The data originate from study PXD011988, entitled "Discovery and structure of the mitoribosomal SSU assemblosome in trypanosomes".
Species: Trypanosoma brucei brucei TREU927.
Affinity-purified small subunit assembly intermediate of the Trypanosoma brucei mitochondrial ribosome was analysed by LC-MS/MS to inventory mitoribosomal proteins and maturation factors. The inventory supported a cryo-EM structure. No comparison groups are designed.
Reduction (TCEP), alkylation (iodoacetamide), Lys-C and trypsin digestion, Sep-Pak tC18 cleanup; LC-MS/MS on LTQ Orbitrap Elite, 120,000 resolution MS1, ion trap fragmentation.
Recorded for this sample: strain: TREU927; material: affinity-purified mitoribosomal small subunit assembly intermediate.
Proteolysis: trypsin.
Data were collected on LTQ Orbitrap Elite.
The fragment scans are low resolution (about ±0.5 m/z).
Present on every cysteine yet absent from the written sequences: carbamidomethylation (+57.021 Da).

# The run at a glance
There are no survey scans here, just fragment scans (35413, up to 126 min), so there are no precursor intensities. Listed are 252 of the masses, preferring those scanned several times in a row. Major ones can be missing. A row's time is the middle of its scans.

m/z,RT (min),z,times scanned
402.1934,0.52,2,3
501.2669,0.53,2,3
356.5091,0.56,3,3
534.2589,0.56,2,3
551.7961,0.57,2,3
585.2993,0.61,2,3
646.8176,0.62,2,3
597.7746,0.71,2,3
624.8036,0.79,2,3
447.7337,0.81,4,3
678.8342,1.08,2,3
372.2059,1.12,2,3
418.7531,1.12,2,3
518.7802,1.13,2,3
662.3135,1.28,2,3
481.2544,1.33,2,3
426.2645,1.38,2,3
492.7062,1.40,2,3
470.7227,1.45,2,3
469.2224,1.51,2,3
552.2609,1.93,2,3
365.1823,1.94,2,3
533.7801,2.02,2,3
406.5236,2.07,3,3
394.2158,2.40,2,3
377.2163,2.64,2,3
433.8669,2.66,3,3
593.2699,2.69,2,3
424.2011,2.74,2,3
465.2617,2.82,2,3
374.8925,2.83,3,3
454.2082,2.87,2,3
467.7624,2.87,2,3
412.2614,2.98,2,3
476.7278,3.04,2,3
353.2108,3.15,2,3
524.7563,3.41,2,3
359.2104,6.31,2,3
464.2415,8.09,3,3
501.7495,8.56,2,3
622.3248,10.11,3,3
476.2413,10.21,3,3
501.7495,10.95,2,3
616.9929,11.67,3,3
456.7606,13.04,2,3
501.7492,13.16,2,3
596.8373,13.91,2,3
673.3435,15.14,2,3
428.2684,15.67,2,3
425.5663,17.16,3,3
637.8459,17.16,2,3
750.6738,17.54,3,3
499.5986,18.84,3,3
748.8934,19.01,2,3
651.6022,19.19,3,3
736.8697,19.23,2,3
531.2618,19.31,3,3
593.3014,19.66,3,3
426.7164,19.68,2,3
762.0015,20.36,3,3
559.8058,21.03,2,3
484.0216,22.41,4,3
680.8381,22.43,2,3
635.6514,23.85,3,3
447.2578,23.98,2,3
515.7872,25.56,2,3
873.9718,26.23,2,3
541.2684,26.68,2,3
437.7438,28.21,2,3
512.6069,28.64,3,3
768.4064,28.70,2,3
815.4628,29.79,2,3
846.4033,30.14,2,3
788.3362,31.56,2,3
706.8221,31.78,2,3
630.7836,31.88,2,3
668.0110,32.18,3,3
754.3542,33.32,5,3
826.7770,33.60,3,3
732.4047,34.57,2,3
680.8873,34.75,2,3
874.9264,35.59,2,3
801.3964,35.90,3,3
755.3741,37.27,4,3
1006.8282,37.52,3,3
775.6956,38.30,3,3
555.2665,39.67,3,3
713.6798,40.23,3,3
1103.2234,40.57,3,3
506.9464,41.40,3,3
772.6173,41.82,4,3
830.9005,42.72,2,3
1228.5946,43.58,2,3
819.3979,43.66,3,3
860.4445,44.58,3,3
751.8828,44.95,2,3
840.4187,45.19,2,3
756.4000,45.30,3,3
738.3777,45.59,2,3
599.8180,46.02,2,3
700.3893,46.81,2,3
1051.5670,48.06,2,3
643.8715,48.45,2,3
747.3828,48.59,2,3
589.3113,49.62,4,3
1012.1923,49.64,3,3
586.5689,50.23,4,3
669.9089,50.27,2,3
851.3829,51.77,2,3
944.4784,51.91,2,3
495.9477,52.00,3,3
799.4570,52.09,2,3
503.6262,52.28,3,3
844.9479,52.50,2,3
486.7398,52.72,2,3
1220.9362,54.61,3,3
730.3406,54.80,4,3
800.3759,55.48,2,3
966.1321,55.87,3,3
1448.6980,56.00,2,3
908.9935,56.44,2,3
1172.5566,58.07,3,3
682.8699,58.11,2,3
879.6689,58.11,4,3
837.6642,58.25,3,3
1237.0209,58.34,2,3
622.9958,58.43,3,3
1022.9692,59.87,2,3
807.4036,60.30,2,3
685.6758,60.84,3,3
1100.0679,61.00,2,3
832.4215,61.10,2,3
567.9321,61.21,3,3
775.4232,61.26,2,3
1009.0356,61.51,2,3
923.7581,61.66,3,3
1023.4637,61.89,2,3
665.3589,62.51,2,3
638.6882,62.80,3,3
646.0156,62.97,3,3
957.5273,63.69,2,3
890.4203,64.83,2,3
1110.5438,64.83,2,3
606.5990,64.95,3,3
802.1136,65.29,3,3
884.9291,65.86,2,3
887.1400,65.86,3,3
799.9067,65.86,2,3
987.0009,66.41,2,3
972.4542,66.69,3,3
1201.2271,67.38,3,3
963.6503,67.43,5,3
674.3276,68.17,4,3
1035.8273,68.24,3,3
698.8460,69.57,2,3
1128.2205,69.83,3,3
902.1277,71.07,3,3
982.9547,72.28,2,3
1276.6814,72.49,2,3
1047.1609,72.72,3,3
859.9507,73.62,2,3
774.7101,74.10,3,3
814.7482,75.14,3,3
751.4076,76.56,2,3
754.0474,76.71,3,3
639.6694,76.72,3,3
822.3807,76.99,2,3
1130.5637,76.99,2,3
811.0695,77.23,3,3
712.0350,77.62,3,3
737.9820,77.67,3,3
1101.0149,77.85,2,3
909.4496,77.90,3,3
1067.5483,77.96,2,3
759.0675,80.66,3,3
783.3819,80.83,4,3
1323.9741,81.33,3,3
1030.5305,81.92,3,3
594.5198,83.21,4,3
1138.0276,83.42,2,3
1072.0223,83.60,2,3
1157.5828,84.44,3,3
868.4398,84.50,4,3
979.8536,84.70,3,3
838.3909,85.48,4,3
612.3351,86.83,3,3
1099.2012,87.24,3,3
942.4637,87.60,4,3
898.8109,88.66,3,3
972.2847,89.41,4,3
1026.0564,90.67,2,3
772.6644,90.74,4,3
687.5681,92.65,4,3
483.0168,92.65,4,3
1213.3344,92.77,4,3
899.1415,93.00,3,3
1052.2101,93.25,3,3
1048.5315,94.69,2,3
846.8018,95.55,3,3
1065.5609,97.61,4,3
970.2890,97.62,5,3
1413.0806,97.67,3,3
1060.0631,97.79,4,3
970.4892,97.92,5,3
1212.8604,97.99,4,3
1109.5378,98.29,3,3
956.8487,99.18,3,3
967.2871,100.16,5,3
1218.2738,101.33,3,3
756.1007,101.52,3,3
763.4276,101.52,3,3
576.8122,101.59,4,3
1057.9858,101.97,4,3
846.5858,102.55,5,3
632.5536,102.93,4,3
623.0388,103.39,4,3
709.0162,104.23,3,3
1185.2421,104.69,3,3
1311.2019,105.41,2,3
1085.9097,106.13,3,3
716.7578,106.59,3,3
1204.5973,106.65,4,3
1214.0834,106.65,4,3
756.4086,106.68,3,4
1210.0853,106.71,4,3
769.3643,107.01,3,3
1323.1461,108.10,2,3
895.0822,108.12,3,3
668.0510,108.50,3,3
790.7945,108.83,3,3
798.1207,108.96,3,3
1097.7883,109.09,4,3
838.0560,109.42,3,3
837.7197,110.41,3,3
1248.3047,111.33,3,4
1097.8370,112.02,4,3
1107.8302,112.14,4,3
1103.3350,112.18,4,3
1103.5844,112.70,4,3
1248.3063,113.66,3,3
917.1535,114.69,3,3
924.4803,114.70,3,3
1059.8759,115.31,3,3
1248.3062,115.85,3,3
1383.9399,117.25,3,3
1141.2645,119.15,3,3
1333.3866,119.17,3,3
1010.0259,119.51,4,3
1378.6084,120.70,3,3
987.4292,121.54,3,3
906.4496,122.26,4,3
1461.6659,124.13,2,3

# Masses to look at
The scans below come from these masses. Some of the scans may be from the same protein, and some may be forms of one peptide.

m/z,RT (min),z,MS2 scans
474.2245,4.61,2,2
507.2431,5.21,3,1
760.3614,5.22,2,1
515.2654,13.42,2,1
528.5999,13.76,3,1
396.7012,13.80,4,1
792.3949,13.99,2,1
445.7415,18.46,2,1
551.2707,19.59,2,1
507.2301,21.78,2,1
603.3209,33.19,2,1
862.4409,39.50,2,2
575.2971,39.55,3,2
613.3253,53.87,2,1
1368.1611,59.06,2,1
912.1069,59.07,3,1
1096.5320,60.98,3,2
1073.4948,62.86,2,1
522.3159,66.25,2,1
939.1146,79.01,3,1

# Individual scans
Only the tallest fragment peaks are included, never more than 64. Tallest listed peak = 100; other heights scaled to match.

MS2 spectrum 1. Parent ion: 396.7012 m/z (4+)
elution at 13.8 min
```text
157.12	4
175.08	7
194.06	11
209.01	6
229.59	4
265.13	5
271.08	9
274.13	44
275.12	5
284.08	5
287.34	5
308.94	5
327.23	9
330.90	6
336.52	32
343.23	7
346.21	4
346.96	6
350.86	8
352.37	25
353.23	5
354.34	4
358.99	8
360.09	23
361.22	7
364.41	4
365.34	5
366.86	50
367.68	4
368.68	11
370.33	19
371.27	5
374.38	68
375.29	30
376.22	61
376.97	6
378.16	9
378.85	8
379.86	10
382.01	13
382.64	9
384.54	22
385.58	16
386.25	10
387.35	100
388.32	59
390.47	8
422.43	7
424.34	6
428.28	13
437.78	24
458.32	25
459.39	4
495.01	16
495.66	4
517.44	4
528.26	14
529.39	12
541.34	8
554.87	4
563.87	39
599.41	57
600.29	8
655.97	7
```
Peak assignments: 175.08 -> y1+, 274.13 -> y2+, 370.33 -> y3-NH3+ or b10-H2O+++, 376.22 -> b10+++, 386.25 -> y10+++, 387.35 -> y3+, 458.32 -> y4+, 459.39 -> y4+ isotope, 528.26 -> b9++, 563.87 -> b10++, 599.41 -> b11++, 655.97 -> b12++
What it could be:
  TPDDHKETMAALVR - 0.99
Source protein: PROP1-like PPR domain-containing protein (TB927.1.2990, Q4GYS4)

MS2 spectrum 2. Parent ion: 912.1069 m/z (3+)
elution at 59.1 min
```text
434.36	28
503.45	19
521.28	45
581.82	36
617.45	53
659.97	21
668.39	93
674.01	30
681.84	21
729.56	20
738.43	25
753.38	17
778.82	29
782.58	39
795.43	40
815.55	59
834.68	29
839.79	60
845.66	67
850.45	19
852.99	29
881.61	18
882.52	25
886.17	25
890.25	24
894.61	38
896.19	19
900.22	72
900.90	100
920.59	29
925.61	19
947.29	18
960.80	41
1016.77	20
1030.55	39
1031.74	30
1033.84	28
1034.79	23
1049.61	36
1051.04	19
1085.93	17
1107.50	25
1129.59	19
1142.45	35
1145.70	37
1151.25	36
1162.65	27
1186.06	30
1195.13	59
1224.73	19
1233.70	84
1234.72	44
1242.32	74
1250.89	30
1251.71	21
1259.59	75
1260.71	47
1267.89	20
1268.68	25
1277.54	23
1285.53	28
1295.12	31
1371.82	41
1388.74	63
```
Peak assignments: 434.36 -> y4+, 503.45 -> y5-H2O+, 521.28 -> y5+, 581.82 -> b10++, 617.45 -> b11++, 668.39 -> y6+, 674.01 -> b12++, 729.56 -> b13-H2O++, 738.43 -> b13++, 795.43 -> b14++, 815.55 -> y7+, 834.68 -> y15-H2O++, 845.66 -> y22+++, 852.99 -> b15++, 920.59 -> b8+, 960.80 -> b17++, 1030.55 -> y9+, 1031.74 -> y9+ isotope, 1049.61 -> b9+, 1107.50 -> b19++, 1145.70 -> y10+, 1151.25 -> b20++, 1162.65 -> b10+, 1233.70 -> b11+, 1234.72 -> b11+ isotope, 1259.59 -> y11+, 1260.71 -> y11+ isotope, 1267.89 -> y22++, 1388.74 -> y12+
What it could be:
  LSPYKSDEEIALENDNTFFSSLSK - 0.99
Source protein: PROP1-like PPR domain-containing protein (TB927.1.2990, Q4GYS4)

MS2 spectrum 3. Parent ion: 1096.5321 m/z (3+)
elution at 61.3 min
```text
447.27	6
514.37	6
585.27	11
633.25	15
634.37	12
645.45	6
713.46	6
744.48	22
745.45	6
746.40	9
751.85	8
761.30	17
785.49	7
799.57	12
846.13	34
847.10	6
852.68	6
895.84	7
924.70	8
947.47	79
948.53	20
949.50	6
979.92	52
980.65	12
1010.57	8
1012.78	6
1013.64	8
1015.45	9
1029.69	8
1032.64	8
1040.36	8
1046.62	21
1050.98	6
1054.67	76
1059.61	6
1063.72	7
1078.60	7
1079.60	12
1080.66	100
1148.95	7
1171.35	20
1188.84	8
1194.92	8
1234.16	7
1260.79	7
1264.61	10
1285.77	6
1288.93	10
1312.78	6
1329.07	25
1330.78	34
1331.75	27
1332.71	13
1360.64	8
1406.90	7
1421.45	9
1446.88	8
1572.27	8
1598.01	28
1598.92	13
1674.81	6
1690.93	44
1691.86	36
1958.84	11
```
Peak assignments: 447.27 -> y4+, 633.25 -> y6+, 744.48 -> y7-NH3+, 745.45 -> y7-NH3+ isotope, 746.40 -> b7+, 761.30 -> y7+, 799.57 -> b16++, 846.13 -> y15++, 895.84 -> y16++, 947.47 -> y8+, 948.53 -> y8+ isotope, 979.92 -> y18++, 1015.45 -> y19++, 1029.69 -> y9-NH3+, 1046.62 -> y9+, 1050.98 -> y20++, 1059.61 -> b10+, 1171.35 -> b23++, 1188.84 -> b11+, 1264.61 -> b24++, 1288.93 -> y11+, 1312.78 -> b13-H2O+, 1330.78 -> b13+, 1331.75 -> b13+ isotope, 1421.45 -> b27++, 1446.88 -> y13+, 1598.01 -> b16+, 1598.92 -> b16+ isotope, 1690.93 -> y15+, 1691.86 -> y15+ isotope
What it could be:
  FDGGQLKPESEAAPAVPFSAELVWQGEANDK - 0.90
Source protein: PROP1-like PPR domain-containing protein (TB927.1.2990, Q4GYS4)

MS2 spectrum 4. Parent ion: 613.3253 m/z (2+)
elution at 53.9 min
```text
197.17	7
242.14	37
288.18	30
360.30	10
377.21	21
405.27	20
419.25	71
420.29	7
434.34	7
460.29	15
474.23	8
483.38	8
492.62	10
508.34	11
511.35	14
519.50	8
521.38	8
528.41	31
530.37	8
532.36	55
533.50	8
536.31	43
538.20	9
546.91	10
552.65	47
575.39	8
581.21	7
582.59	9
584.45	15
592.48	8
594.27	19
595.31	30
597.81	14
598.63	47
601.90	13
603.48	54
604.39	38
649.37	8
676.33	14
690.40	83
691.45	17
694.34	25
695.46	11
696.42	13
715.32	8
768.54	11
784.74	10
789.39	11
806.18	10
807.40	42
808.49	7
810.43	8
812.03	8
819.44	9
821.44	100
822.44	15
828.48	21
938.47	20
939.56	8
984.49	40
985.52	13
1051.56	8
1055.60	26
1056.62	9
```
Peak assignments: 242.14 -> b3+, 288.18 -> y2+, 377.21 -> a4+, 405.27 -> b4+, 419.25 -> y3+, 420.29 -> y3+ isotope, 528.41 -> y9++, 532.36 -> y4+, 533.50 -> y4+ isotope, 536.31 -> b5+, 603.48 -> y5+, 676.33 -> b7-H2O+, 690.40 -> y6+, 691.45 -> y6+ isotope, 694.34 -> b7+, 695.46 -> b7+ isotope, 789.39 -> b8-H2O+, 807.40 -> b8+, 808.49 -> b8+ isotope, 821.44 -> y7+, 822.44 -> y7+ isotope, 938.47 -> b9+, 939.56 -> b9+ isotope, 984.49 -> y8+, 985.52 -> y8+ isotope, 1051.56 -> b10+, 1055.60 -> y9+, 1056.62 -> y9+ isotope
What it could be:
  GLAYMSAIMLR - 0.99
Source protein: Lysine--tRNA ligase (Tb06.28P18.190, Q585Q9)

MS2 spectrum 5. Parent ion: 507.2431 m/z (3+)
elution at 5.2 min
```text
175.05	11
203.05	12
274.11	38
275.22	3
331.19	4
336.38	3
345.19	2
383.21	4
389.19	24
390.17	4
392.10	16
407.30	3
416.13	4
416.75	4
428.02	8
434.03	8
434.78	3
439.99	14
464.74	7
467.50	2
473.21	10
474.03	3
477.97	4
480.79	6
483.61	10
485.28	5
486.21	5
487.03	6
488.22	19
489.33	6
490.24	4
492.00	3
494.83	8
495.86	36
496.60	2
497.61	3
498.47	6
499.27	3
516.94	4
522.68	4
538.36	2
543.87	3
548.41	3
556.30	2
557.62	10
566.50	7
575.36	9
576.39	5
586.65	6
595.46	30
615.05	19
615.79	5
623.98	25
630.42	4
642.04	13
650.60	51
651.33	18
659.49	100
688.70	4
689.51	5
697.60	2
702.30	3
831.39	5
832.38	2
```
Peak assignments: 175.05 -> y1+, 203.05 -> b2+, 274.11 -> y2+, 331.19 -> b3+, 345.19 -> y6++, 389.19 -> y3+, 390.17 -> y3+ isotope, 416.13 -> b7++, 439.99 -> y11+++, 473.21 -> b8++, 483.61 -> y12+++, 488.22 -> y4+, 489.33 -> y4+ isotope, 538.36 -> y9++, 575.36 -> y5+, 576.39 -> y5+ isotope, 595.46 -> y10++, 623.98 -> b11++, 659.49 -> y11++, 702.30 -> b6+, 831.39 -> b7+, 832.38 -> b7+ isotope
What it could be:
  AMQNKEENSVDVR - 0.99
Source protein: PROP1-like PPR domain-containing protein (TB927.1.2990, Q4GYS4)

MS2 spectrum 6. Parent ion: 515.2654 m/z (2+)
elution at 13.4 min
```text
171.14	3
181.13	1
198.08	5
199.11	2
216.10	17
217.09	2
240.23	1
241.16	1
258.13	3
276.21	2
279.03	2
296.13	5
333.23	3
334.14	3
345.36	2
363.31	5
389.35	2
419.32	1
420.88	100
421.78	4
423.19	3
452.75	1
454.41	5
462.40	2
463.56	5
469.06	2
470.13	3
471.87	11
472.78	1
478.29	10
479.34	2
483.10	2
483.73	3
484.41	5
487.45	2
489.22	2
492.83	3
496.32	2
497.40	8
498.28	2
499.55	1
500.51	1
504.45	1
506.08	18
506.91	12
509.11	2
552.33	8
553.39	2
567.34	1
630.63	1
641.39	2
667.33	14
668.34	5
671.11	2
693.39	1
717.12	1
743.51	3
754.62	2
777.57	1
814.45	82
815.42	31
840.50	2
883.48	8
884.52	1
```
Peak assignments: 198.08 -> b2-H2O+, 216.10 -> b2+, 258.13 -> y2-H2O+, 276.21 -> y2+, 363.31 -> b3+, 389.35 -> y3+, 471.87 -> y7++, 478.29 -> b4+, 479.34 -> b4+ isotope, 506.08 -> precursor-H2O++, 552.33 -> y4+, 553.39 -> y4+ isotope, 641.39 -> b5+, 667.33 -> y5+, 668.34 -> y5+ isotope, 814.45 -> y6+, 815.42 -> y6+ isotope, 883.48 -> b7+, 884.52 -> b7+ isotope
What it could be:
  SKFDYLEK - 0.99
Source protein: PROP1-like PPR domain-containing protein (TB927.1.2990, Q4GYS4)

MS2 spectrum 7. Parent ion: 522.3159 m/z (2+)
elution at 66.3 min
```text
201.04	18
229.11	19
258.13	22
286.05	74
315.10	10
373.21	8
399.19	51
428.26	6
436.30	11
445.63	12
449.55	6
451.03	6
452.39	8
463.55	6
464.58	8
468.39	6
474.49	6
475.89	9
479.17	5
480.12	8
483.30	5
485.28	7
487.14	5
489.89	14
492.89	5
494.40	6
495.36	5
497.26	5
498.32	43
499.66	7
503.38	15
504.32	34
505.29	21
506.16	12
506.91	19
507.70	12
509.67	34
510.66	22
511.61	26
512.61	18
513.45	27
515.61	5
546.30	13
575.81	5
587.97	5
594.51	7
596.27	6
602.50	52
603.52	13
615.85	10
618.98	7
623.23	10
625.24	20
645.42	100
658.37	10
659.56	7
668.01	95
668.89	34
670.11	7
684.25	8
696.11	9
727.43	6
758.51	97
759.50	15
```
Peak assignments: 258.13 -> a3+, 286.05 -> b3+, 399.19 -> b4+, 436.30 -> y7++, 498.32 -> y4+, 513.45 -> precursor-H2O++, 546.30 -> b5+, 625.24 -> b6-H2O+, 645.42 -> y5+, 758.51 -> y6+, 759.50 -> y6+ isotope
What it could be:
  DGIIFPLLR - 0.99
Source protein: Lysine--tRNA ligase (Tb06.28P18.190, Q585Q9)

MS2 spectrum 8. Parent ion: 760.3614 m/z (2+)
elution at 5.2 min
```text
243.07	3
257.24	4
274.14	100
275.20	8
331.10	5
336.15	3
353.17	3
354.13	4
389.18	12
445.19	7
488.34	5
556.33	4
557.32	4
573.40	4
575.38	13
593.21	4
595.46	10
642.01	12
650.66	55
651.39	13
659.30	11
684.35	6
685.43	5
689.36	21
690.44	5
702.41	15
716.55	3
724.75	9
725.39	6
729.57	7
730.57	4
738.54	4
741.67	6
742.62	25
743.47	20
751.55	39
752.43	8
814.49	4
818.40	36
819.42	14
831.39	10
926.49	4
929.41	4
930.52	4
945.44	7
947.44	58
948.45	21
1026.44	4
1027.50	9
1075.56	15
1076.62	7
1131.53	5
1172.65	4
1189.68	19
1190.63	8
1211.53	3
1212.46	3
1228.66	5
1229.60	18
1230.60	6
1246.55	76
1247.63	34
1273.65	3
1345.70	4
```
Same neutral mass as scan 5, in a different charge state and at about the same time. Shared peaks include scan 5's b6+, b7+, y2+, y3+, y4+, y5+, y10++ and y11++.
Peak assignments: 257.24 -> y2-NH3+, 274.14 -> y2+, 331.10 -> b3+, 389.18 -> y3+, 445.19 -> b4+, 488.34 -> y4+, 556.33 -> b5-NH3+, 557.32 -> y5-H2O+, 573.40 -> b5+, 575.38 -> y5+, 595.46 -> y10++, 659.30 -> y11++, 684.35 -> b6-H2O+, 689.36 -> y6+, 690.44 -> y6+ isotope, 702.41 -> b6+, 724.75 -> y12++, 751.55 -> precursor-H2O++, 814.49 -> b7-NH3+, 818.40 -> y7+, 819.42 -> y7+ isotope, 831.39 -> b7+, 929.41 -> y8-H2O+, 945.44 -> b8+, 947.44 -> y8+, 948.45 -> y8+ isotope, 1075.56 -> y9+, 1076.62 -> y9+ isotope, 1131.53 -> b10+, 1172.65 -> y10-NH3+, 1189.68 -> y10+, 1190.63 -> y10+ isotope, 1228.66 -> b11-H2O+, 1229.60 -> b11-NH3+, 1230.60 -> b11-NH3+ isotope, 1246.55 -> b11+, 1247.63 -> b11+ isotope, 1345.70 -> b12+
What it could be:
  AMQNKEENSVDVR - 0.99
Source protein: PROP1-like PPR domain-containing protein (TB927.1.2990, Q4GYS4)

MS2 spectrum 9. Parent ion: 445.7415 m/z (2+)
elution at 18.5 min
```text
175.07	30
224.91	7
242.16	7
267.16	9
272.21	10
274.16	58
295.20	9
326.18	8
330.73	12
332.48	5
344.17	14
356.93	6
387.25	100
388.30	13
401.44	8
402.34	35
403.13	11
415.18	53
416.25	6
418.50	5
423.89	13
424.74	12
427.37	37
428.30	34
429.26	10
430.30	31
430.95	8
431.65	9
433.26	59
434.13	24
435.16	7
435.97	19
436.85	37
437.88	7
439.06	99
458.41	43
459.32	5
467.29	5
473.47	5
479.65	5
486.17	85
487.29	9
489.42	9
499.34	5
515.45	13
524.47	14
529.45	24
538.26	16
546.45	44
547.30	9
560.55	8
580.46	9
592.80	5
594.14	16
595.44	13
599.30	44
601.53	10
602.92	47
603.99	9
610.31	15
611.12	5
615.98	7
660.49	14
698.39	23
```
Relative to scan 1, the neutral mass is about 693.31 Da lighter. Shared peaks include that scan's y1+, y2+, y3+ and y4+.
Peak assignments: 175.07 -> y1+, 274.16 -> y2+, 330.73 -> y6++, 344.17 -> b3-H2O+, 387.25 -> y3+, 388.30 -> y3+ isotope, 433.26 -> b4+, 436.85 -> precursor-H2O++, 458.41 -> y4+, 459.32 -> y4+ isotope, 529.45 -> y5+, 660.49 -> y6+, 698.39 -> b7-H2O+
What it could be:
  ETMAALVR - 0.99
Source protein: PROP1-like PPR domain-containing protein (TB927.1.2990, Q4GYS4)

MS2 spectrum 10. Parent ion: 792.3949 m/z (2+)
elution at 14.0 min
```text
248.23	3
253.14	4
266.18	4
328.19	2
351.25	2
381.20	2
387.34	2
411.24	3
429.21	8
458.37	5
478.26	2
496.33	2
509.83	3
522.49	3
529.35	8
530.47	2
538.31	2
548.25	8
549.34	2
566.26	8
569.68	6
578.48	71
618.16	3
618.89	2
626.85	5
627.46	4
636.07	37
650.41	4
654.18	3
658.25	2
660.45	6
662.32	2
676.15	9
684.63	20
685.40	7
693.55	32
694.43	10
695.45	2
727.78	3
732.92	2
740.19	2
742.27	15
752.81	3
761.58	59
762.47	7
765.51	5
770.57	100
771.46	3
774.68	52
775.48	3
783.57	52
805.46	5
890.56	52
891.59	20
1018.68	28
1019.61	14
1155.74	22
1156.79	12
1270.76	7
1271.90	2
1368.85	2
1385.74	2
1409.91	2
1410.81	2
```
Compared with scan 9, this peptide measures about 693.31 Da heavier. Shared peaks include scan 9's y3+, y4+, y5+ and y6+.
Peak assignments: 387.34 -> y3+, 411.24 -> b4-H2O+, 429.21 -> b4+, 458.37 -> y4+, 509.83 -> y9++, 529.35 -> y5+, 530.47 -> y5+ isotope, 538.31 -> a5+, 548.25 -> b5-H2O+, 549.34 -> b5-H2O+ isotope, 566.26 -> b5+, 578.48 -> y10++, 636.07 -> y11++, 660.45 -> y6+, 684.63 -> y12-H2O++, 693.55 -> y12++, 694.43 -> b6+, 695.45 -> b6+ isotope, 742.27 -> y13++, 761.58 -> y7+, 762.47 -> y7+ isotope, 783.57 -> precursor-H2O++, 805.46 -> b7-H2O+, 890.56 -> y8+, 891.59 -> y8+ isotope, 1018.68 -> y9+, 1019.61 -> y9+ isotope, 1155.74 -> y10+, 1156.79 -> y10+ isotope, 1270.76 -> y11+, 1271.90 -> y11+ isotope, 1385.74 -> y12+
What it could be:
  TPDDHKETMAALVR - 0.99
Source protein: PROP1-like PPR domain-containing protein (TB927.1.2990, Q4GYS4)

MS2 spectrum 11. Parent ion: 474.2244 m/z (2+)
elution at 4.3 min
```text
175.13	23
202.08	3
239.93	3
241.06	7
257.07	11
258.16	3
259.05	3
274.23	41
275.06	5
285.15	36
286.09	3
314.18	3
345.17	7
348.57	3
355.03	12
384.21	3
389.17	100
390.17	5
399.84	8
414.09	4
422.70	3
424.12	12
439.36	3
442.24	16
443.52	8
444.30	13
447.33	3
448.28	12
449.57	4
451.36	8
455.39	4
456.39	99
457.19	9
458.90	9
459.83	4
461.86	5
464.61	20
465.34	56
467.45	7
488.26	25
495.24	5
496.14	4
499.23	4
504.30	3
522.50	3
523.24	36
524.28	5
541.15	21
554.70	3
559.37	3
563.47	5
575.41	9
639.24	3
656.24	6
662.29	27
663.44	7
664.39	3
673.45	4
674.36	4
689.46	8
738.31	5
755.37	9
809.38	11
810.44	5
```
Compared with scan 5, the neutral mass is about 572.27 Da lighter. The peaks in common include scan 5's y1+, y2+, y3+, y4+ and y5+. Shifted by that mass: that scan's b7+ to 259.05 (b2+ here).
Peak assignments: 175.13 -> y1+, 241.06 -> b2-H2O+, 257.07 -> y2-NH3+, 259.05 -> b2+, 274.23 -> y2+, 355.03 -> b3-H2O+, 389.17 -> y3+, 390.17 -> y3+ isotope, 442.24 -> b4-H2O+, 465.34 -> precursor-H2O++, 488.26 -> y4+, 541.15 -> b5-H2O+, 559.37 -> b5+, 575.41 -> y5+, 656.24 -> b6-H2O+, 674.36 -> b6+, 689.46 -> y6+, 755.37 -> b7-H2O+
What it could be:
  EENSVDVR - 0.95
Source protein: PROP1-like PPR domain-containing protein (TB927.1.2990, Q4GYS4)

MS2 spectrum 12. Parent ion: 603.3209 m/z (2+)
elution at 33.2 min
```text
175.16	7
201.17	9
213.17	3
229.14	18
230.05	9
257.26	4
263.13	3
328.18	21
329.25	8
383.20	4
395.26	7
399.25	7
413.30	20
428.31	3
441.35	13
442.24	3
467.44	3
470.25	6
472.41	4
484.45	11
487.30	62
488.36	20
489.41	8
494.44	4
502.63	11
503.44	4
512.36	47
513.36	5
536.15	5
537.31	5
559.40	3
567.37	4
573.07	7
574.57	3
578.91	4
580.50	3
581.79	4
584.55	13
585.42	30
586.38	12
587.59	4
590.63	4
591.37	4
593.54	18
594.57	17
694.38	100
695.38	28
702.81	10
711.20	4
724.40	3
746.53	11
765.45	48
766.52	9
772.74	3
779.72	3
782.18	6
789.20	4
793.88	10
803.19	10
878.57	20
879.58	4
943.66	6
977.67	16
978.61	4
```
Peak assignments: 175.16 -> y1+, 201.17 -> a2+, 229.14 -> b2+, 328.18 -> b3+, 383.20 -> y6++, 413.30 -> a4+, 441.35 -> b4+, 442.24 -> b4+ isotope, 494.44 -> b5-H2O+, 512.36 -> b5+, 513.36 -> b5+ isotope, 591.37 -> b6-H2O+, 694.38 -> y5+, 695.38 -> y5+ isotope, 765.45 -> y6+, 766.52 -> y6+ isotope, 878.57 -> y7+, 879.58 -> y7+ isotope, 977.67 -> y8+, 978.61 -> y8+ isotope
What it could be:
  VEVLAPYVCR - 0.99
Source protein: Lysine--tRNA ligase (Tb06.28P18.190, Q585Q9)

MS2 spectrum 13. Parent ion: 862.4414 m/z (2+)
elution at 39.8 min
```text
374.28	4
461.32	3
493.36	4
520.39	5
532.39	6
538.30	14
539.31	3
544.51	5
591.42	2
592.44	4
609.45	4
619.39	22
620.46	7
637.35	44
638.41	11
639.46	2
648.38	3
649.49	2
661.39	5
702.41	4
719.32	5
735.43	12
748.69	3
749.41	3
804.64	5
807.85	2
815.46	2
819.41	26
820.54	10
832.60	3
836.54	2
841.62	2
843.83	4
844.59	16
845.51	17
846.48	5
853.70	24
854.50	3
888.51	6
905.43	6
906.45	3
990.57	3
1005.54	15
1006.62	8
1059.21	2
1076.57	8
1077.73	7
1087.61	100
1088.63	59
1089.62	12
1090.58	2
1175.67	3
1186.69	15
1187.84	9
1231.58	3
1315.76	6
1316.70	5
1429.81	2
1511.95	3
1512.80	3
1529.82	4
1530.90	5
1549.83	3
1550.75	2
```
Peak assignments: 493.36 -> y4+, 520.39 -> b5-H2O+, 538.30 -> b5+, 539.31 -> b5+ isotope, 544.51 -> y10++, 609.45 -> a6+, 619.39 -> b6-H2O+, 620.46 -> b6-H2O+ isotope, 637.35 -> b6+, 638.41 -> b6+ isotope, 845.51 -> b8-H2O+, 846.48 -> b8-H2O+ isotope, 853.70 -> precursor-H2O++, 990.57 -> y9+, 1087.61 -> y10+, 1088.63 -> y10+ isotope, 1186.69 -> y11+, 1187.84 -> y11+ isotope, 1231.58 -> b12+, 1315.76 -> y12+, 1316.70 -> y12+ isotope, 1529.82 -> y14+, 1530.90 -> y14+ isotope, 1549.83 -> b15+, 1550.75 -> b15+ isotope
What it could be:
  HGTLEVPEGPTLNFGR - 0.99
Source protein: PROP1-like PPR domain-containing protein (TB927.1.2990, Q4GYS4)

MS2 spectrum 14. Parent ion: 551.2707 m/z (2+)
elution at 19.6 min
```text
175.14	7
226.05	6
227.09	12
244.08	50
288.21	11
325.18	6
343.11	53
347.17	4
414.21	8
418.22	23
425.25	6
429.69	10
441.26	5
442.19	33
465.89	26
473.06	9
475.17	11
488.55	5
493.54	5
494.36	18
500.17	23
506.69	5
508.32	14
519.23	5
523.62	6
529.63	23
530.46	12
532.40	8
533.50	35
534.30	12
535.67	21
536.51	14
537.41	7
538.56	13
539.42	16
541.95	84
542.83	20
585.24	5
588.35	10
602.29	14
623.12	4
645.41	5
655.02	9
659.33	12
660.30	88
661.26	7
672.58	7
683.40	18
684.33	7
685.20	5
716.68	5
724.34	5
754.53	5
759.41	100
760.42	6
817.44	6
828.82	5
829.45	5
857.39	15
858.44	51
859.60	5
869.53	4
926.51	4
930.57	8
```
Peak assignments: 175.14 -> y1+, 226.05 -> b2-H2O+, 227.09 -> b2-NH3+, 244.08 -> b2+, 288.21 -> y2+, 325.18 -> b3-H2O+, 343.11 -> b3+, 414.21 -> a4+, 425.25 -> b4-NH3+, 429.69 -> y7++, 442.19 -> b4+, 500.17 -> y4+, 541.95 -> precursor-H2O++, 585.24 -> b5-NH3+, 602.29 -> b5+, 660.30 -> y5+, 661.26 -> y5+ isotope, 759.41 -> y6+, 760.42 -> y6+ isotope, 858.44 -> y7+, 859.60 -> y7+ isotope
What it could be:
  DQVVCPDLR - 0.99
Source protein: Lysine--tRNA ligase (Tb06.28P18.190, Q585Q9)

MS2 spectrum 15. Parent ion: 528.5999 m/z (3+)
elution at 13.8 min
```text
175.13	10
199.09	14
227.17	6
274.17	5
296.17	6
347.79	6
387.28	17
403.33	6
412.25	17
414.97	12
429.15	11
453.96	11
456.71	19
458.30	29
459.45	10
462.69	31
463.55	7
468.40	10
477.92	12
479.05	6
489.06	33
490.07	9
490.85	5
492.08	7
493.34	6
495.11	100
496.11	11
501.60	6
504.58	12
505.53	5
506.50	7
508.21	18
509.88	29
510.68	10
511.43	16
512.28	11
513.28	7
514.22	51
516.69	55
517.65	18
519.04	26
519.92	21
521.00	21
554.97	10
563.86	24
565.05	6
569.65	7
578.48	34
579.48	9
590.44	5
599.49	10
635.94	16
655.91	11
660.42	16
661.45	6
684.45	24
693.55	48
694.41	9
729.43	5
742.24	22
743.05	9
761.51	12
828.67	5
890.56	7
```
Same neutral mass as scan 1, at another charge and at about the same time. The peaks in common include that scan's b10++, b11++, b12++, y1+, y2+, y3+ and y4+.
Peak assignments: 175.13 -> y1+, 199.09 -> b2+, 274.17 -> y2+, 296.17 -> b3-H2O+, 347.79 -> b6++, 387.28 -> y3+, 403.33 -> b7-H2O++, 412.25 -> b7++, 429.15 -> b4+, 458.30 -> y4+, 459.45 -> y4+ isotope, 462.69 -> b8++ or y12+++, 495.11 -> y13+++, 509.88 -> y9++, 511.43 -> y5-H2O+, 554.97 -> b10-H2O++, 563.86 -> b10++, 578.48 -> y10++, 590.44 -> b11-H2O++, 599.49 -> b11++, 635.94 -> y11++, 655.91 -> b12++, 660.42 -> y6+, 661.45 -> y6+ isotope, 693.55 -> y12++, 742.24 -> y13++, 761.51 -> y7+, 890.56 -> y8+
What it could be:
  TPDDHKETMAALVR - 0.99
Source protein: PROP1-like PPR domain-containing protein (TB927.1.2990, Q4GYS4)

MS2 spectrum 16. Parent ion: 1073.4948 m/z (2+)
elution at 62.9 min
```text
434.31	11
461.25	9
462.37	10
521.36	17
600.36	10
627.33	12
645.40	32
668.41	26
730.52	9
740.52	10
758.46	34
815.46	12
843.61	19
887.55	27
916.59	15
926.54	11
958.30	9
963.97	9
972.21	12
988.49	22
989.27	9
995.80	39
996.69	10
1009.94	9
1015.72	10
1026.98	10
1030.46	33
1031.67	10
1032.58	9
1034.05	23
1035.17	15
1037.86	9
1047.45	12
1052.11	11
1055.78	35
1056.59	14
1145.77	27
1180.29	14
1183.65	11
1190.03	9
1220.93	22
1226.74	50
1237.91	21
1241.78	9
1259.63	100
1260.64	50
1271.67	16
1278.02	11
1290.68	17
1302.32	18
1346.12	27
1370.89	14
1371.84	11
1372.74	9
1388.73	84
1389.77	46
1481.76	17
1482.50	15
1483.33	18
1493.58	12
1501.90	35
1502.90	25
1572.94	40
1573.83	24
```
Compared with scan 2, the neutral mass is about 588.32 Da lighter. The peaks in common include that scan's y4+, y5+, y6+, y7+, y9+, y10+, y11+ and y12+. Shifted by that mass: scan 2's b9+ to 461.25 (b4+ here), b11+ to 645.40 (b6+ here).
Peak assignments: 434.31 -> y4+, 461.25 -> b4+, 521.36 -> y5+, 627.33 -> b6-H2O+, 645.40 -> b6+, 668.41 -> y6+, 730.52 -> a7+, 740.52 -> b7-H2O+, 758.46 -> b7+, 815.46 -> y7+, 843.61 -> y15++, 887.55 -> b8+, 916.59 -> y8+, 1030.46 -> y9+, 1145.77 -> y10+, 1241.78 -> y11-H2O+, 1259.63 -> y11+, 1260.64 -> y11+ isotope, 1388.73 -> y12+, 1389.77 -> y12+ isotope, 1501.90 -> y13+, 1502.90 -> y13+ isotope, 1572.94 -> y14+, 1573.83 -> y14+ isotope
What it could be:
  SDEEIALENDNTFFSSLSK - 0.99
Source protein: PROP1-like PPR domain-containing protein (TB927.1.2990, Q4GYS4)

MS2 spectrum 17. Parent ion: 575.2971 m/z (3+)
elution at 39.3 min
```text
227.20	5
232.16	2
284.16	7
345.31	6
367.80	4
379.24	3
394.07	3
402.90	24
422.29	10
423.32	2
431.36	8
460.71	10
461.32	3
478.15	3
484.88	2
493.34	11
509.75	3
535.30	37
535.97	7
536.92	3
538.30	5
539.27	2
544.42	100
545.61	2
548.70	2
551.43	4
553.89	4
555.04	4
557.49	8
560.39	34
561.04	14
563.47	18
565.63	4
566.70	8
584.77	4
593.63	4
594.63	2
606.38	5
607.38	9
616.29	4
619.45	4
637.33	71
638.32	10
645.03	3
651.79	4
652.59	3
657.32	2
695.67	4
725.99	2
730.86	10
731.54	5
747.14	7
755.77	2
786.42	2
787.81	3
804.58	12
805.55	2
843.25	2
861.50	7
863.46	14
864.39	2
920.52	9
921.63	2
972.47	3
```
The same neutral mass as scan 13, at another charge and at about the same time. Shared peaks include that scan's b5+, b6+, y4+ and y10++.
Peak assignments: 232.16 -> y2+, 379.24 -> y3+, 402.90 -> y7++, 422.29 -> y8-H2O++, 431.36 -> y8++, 460.71 -> b9++, 493.34 -> y4+, 535.30 -> y10-H2O++, 538.30 -> b5+, 539.27 -> b5+ isotope, 544.42 -> y10++, 606.38 -> y5+, 607.38 -> b12-H2O++, 637.33 -> b6+, 638.32 -> b6+ isotope, 804.58 -> y7+, 805.55 -> y7+ isotope, 861.50 -> y8+, 863.46 -> b8+, 864.39 -> b8+ isotope, 920.52 -> b9+, 921.63 -> b9+ isotope
What it could be:
  HGTLEVPEGPTLNFGR - 0.99
Source protein: PROP1-like PPR domain-containing protein (TB927.1.2990, Q4GYS4)

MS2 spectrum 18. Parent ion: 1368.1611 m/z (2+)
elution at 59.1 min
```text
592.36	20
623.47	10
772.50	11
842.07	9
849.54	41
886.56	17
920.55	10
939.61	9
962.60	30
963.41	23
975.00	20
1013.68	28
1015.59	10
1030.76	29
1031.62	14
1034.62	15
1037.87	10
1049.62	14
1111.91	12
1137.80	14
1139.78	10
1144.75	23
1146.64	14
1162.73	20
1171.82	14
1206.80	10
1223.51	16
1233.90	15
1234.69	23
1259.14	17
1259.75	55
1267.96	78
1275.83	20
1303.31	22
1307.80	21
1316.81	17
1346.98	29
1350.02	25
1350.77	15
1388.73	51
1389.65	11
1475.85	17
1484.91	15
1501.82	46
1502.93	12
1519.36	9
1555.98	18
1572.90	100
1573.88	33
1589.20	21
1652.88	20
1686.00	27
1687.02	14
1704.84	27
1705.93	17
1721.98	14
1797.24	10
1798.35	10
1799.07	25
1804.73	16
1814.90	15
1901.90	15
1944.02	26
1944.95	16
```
Peak assignments: 920.55 -> b8+, 1013.68 -> y9-NH3+, 1030.76 -> y9+, 1049.62 -> b9+, 1137.80 -> y20++, 1144.75 -> b10-H2O+, 1162.73 -> b10+, 1259.75 -> y11+, 1267.96 -> y22++, 1388.73 -> y12+, 1389.65 -> y12+ isotope, 1475.85 -> b13+, 1501.82 -> y13+, 1502.93 -> y13+ isotope, 1572.90 -> y14+, 1573.88 -> y14+ isotope, 1686.00 -> y15+, 1687.02 -> y15+ isotope, 1704.84 -> b15+, 1705.93 -> b15+ isotope, 1814.90 -> y16+, 1944.02 -> y17+, 1944.95 -> y17+ isotope
What it could be:
  LSPYKSDEEIALENDNTFFSSLSK picked at isotope +1 - 0.90
Source protein: PROP1-like PPR domain-containing protein (TB927.1.2990, Q4GYS4)

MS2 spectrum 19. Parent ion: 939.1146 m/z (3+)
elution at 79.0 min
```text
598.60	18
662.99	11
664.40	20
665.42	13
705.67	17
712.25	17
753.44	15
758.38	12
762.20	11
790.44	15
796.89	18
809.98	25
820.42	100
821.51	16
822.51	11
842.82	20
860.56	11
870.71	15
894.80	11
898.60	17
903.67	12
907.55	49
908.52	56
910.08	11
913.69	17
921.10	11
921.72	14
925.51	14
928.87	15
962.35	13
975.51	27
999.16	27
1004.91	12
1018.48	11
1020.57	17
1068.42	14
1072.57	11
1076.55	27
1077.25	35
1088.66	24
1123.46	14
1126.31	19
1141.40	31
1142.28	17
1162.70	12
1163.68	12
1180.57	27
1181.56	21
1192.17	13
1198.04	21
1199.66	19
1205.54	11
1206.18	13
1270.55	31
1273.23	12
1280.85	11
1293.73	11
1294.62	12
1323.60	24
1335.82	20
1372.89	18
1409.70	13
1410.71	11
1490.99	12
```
Peak assignments: 664.40 -> y5+, 705.67 -> b12++, 762.20 -> b13++, 820.42 -> y7+, 821.51 -> y7+ isotope, 898.60 -> b15++, 907.55 -> y8+, 925.51 -> b8-NH3+, 1020.57 -> y9+, 1076.55 -> b19++, 1141.40 -> b20++, 1180.57 -> y10+, 1181.56 -> y10+ isotope, 1293.73 -> y11+, 1409.70 -> b12+, 1410.71 -> b12+ isotope
What it could be:
  VATFFDFNHQMALLCLSGVEQEMK - 0.90
Source protein: Lysine--tRNA ligase (Tb06.28P18.190, Q585Q9)

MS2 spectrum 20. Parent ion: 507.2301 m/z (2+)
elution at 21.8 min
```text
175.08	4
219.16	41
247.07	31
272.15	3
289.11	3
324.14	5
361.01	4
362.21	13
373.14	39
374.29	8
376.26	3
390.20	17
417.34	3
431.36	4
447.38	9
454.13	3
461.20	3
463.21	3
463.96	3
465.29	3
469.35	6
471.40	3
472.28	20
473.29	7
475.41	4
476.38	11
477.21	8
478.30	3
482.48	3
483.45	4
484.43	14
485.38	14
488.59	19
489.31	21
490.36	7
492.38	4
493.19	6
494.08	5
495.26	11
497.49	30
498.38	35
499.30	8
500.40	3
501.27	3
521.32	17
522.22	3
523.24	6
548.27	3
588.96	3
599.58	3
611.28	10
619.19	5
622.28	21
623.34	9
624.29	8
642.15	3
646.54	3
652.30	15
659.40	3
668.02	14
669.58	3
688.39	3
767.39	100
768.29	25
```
Peak assignments: 175.08 -> y1+, 219.16 -> a2+, 247.07 -> b2+, 272.15 -> y2-NH3+, 289.11 -> y2+, 362.21 -> b3+, 390.20 -> y3+, 493.19 -> b4+, 498.38 -> precursor-H2O++, 521.32 -> y4+, 522.22 -> y4+ isotope, 624.29 -> b5+, 652.30 -> y5+, 767.39 -> y6+, 768.29 -> y6+ isotope
What it could be:
  FVDMMTNR - 0.99
Source protein: Lysine--tRNA ligase (Tb06.28P18.190, Q585Q9)

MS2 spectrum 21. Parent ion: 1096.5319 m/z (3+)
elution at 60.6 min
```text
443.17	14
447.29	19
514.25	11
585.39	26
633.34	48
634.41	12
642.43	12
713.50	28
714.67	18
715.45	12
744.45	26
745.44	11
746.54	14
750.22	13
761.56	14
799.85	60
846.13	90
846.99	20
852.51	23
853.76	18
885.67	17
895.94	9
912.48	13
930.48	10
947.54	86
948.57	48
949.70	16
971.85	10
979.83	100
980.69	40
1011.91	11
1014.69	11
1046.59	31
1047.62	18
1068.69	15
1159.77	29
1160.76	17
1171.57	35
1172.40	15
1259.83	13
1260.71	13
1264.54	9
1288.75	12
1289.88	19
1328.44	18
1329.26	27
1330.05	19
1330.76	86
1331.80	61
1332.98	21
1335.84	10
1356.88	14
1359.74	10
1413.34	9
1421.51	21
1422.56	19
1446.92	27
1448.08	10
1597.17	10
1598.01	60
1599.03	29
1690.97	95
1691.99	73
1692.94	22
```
The same precursor as scan 3. Shared peaks include that scan's y8+, y9+, y11+, y13+, y15+, y15++, y16++ and y18++.
Peak assignments: 447.29 -> y4+, 633.34 -> y6+, 634.41 -> y6+ isotope, 744.45 -> y7-NH3+, 745.44 -> y7-NH3+ isotope, 746.54 -> b7+, 750.22 -> b15++, 761.56 -> y7+, 799.85 -> b16++, 846.13 -> y15++, 895.94 -> y16++, 930.48 -> y8-NH3+, 947.54 -> y8+, 948.57 -> y8+ isotope, 979.83 -> y18++, 1046.59 -> y9+, 1047.62 -> y9+ isotope, 1159.77 -> y10+, 1160.76 -> y10+ isotope, 1171.57 -> b23++ or b11-NH3+, 1259.83 -> b12+, 1264.54 -> b24++, 1288.75 -> y11+, 1328.44 -> b25++, 1330.76 -> b13+, 1331.80 -> b13+ isotope, 1335.84 -> y25++, 1356.88 -> b26++, 1359.74 -> y12+, 1421.51 -> b27++, 1446.92 -> y13+, 1448.08 -> y13+ isotope, 1598.01 -> b16+, 1599.03 -> b16+ isotope, 1690.97 -> y15+, 1691.99 -> y15+ isotope
What it could be:
  FDGGQLKPESEAAPAVPFSAELVWQGEANDK - 0.99
Source protein: PROP1-like PPR domain-containing protein (TB927.1.2990, Q4GYS4)

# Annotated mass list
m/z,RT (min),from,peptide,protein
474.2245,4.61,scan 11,EENSVDVR,PROP1-like PPR domain-containing protein (Q4GYS4)
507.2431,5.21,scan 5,AMQNKEENSVDVR,PROP1-like PPR domain-containing protein (Q4GYS4)
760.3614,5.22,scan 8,AMQNKEENSVDVR,PROP1-like PPR domain-containing protein (Q4GYS4)
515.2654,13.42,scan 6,SKFDYLEK,PROP1-like PPR domain-containing protein (Q4GYS4)
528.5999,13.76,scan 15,TPDDHKETMAALVR,PROP1-like PPR domain-containing protein (Q4GYS4)
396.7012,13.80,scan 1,TPDDHKETMAALVR,PROP1-like PPR domain-containing protein (Q4GYS4)
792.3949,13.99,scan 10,TPDDHKETMAALVR,PROP1-like PPR domain-containing protein (Q4GYS4)
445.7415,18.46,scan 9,ETMAALVR,PROP1-like PPR domain-containing protein (Q4GYS4)
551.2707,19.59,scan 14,DQVVCPDLR,Tb06.28P18.190
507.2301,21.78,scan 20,FVDMMTNR,Tb06.28P18.190
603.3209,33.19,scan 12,VEVLAPYVCR,Tb06.28P18.190
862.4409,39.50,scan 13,HGTLEVPEGPTLNFGR,PROP1-like PPR domain-containing protein (Q4GYS4)
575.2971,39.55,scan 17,HGTLEVPEGPTLNFGR,PROP1-like PPR domain-containing protein (Q4GYS4)
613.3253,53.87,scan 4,GLAYMSAIMLR,Tb06.28P18.190
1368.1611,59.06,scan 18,LSPYKSDEEIALENDNTFFSSLSK picked at isotope +1,PROP1-like PPR domain-containing protein (Q4GYS4)
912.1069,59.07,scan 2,LSPYKSDEEIALENDNTFFSSLSK,PROP1-like PPR domain-containing protein (Q4GYS4)
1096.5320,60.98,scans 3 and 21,FDGGQLKPESEAAPAVPFSAELVWQGEANDK,PROP1-like PPR domain-containing protein (Q4GYS4)
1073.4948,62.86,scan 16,SDEEIALENDNTFFSSLSK,PROP1-like PPR domain-containing protein (Q4GYS4)
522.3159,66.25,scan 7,DGIIFPLLR,Tb06.28P18.190
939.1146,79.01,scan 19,VATFFDFNHQMALLCLSGVEQEMK,Tb06.28P18.190

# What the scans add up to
- Scans 1, 2, 3, 5, 6, 8, 9, 10, 11, 13, 15, 16, 17, 18 and 21: 9 peptides of PROP1-like PPR domain-containing protein (TB927.1.2990, Q4GYS4). These scans cover residues 846-900, 912-924, 932-939 and 946-975 of its 1024 residues.
- Scans 4, 7, 12, 14, 19 and 20: 6 peptides of Lysine--tRNA ligase (Tb06.28P18.190, Q585Q9). These scans cover residues 164-182, 198-205, 385-395, 532-540 and 554-577 of its 634 residues.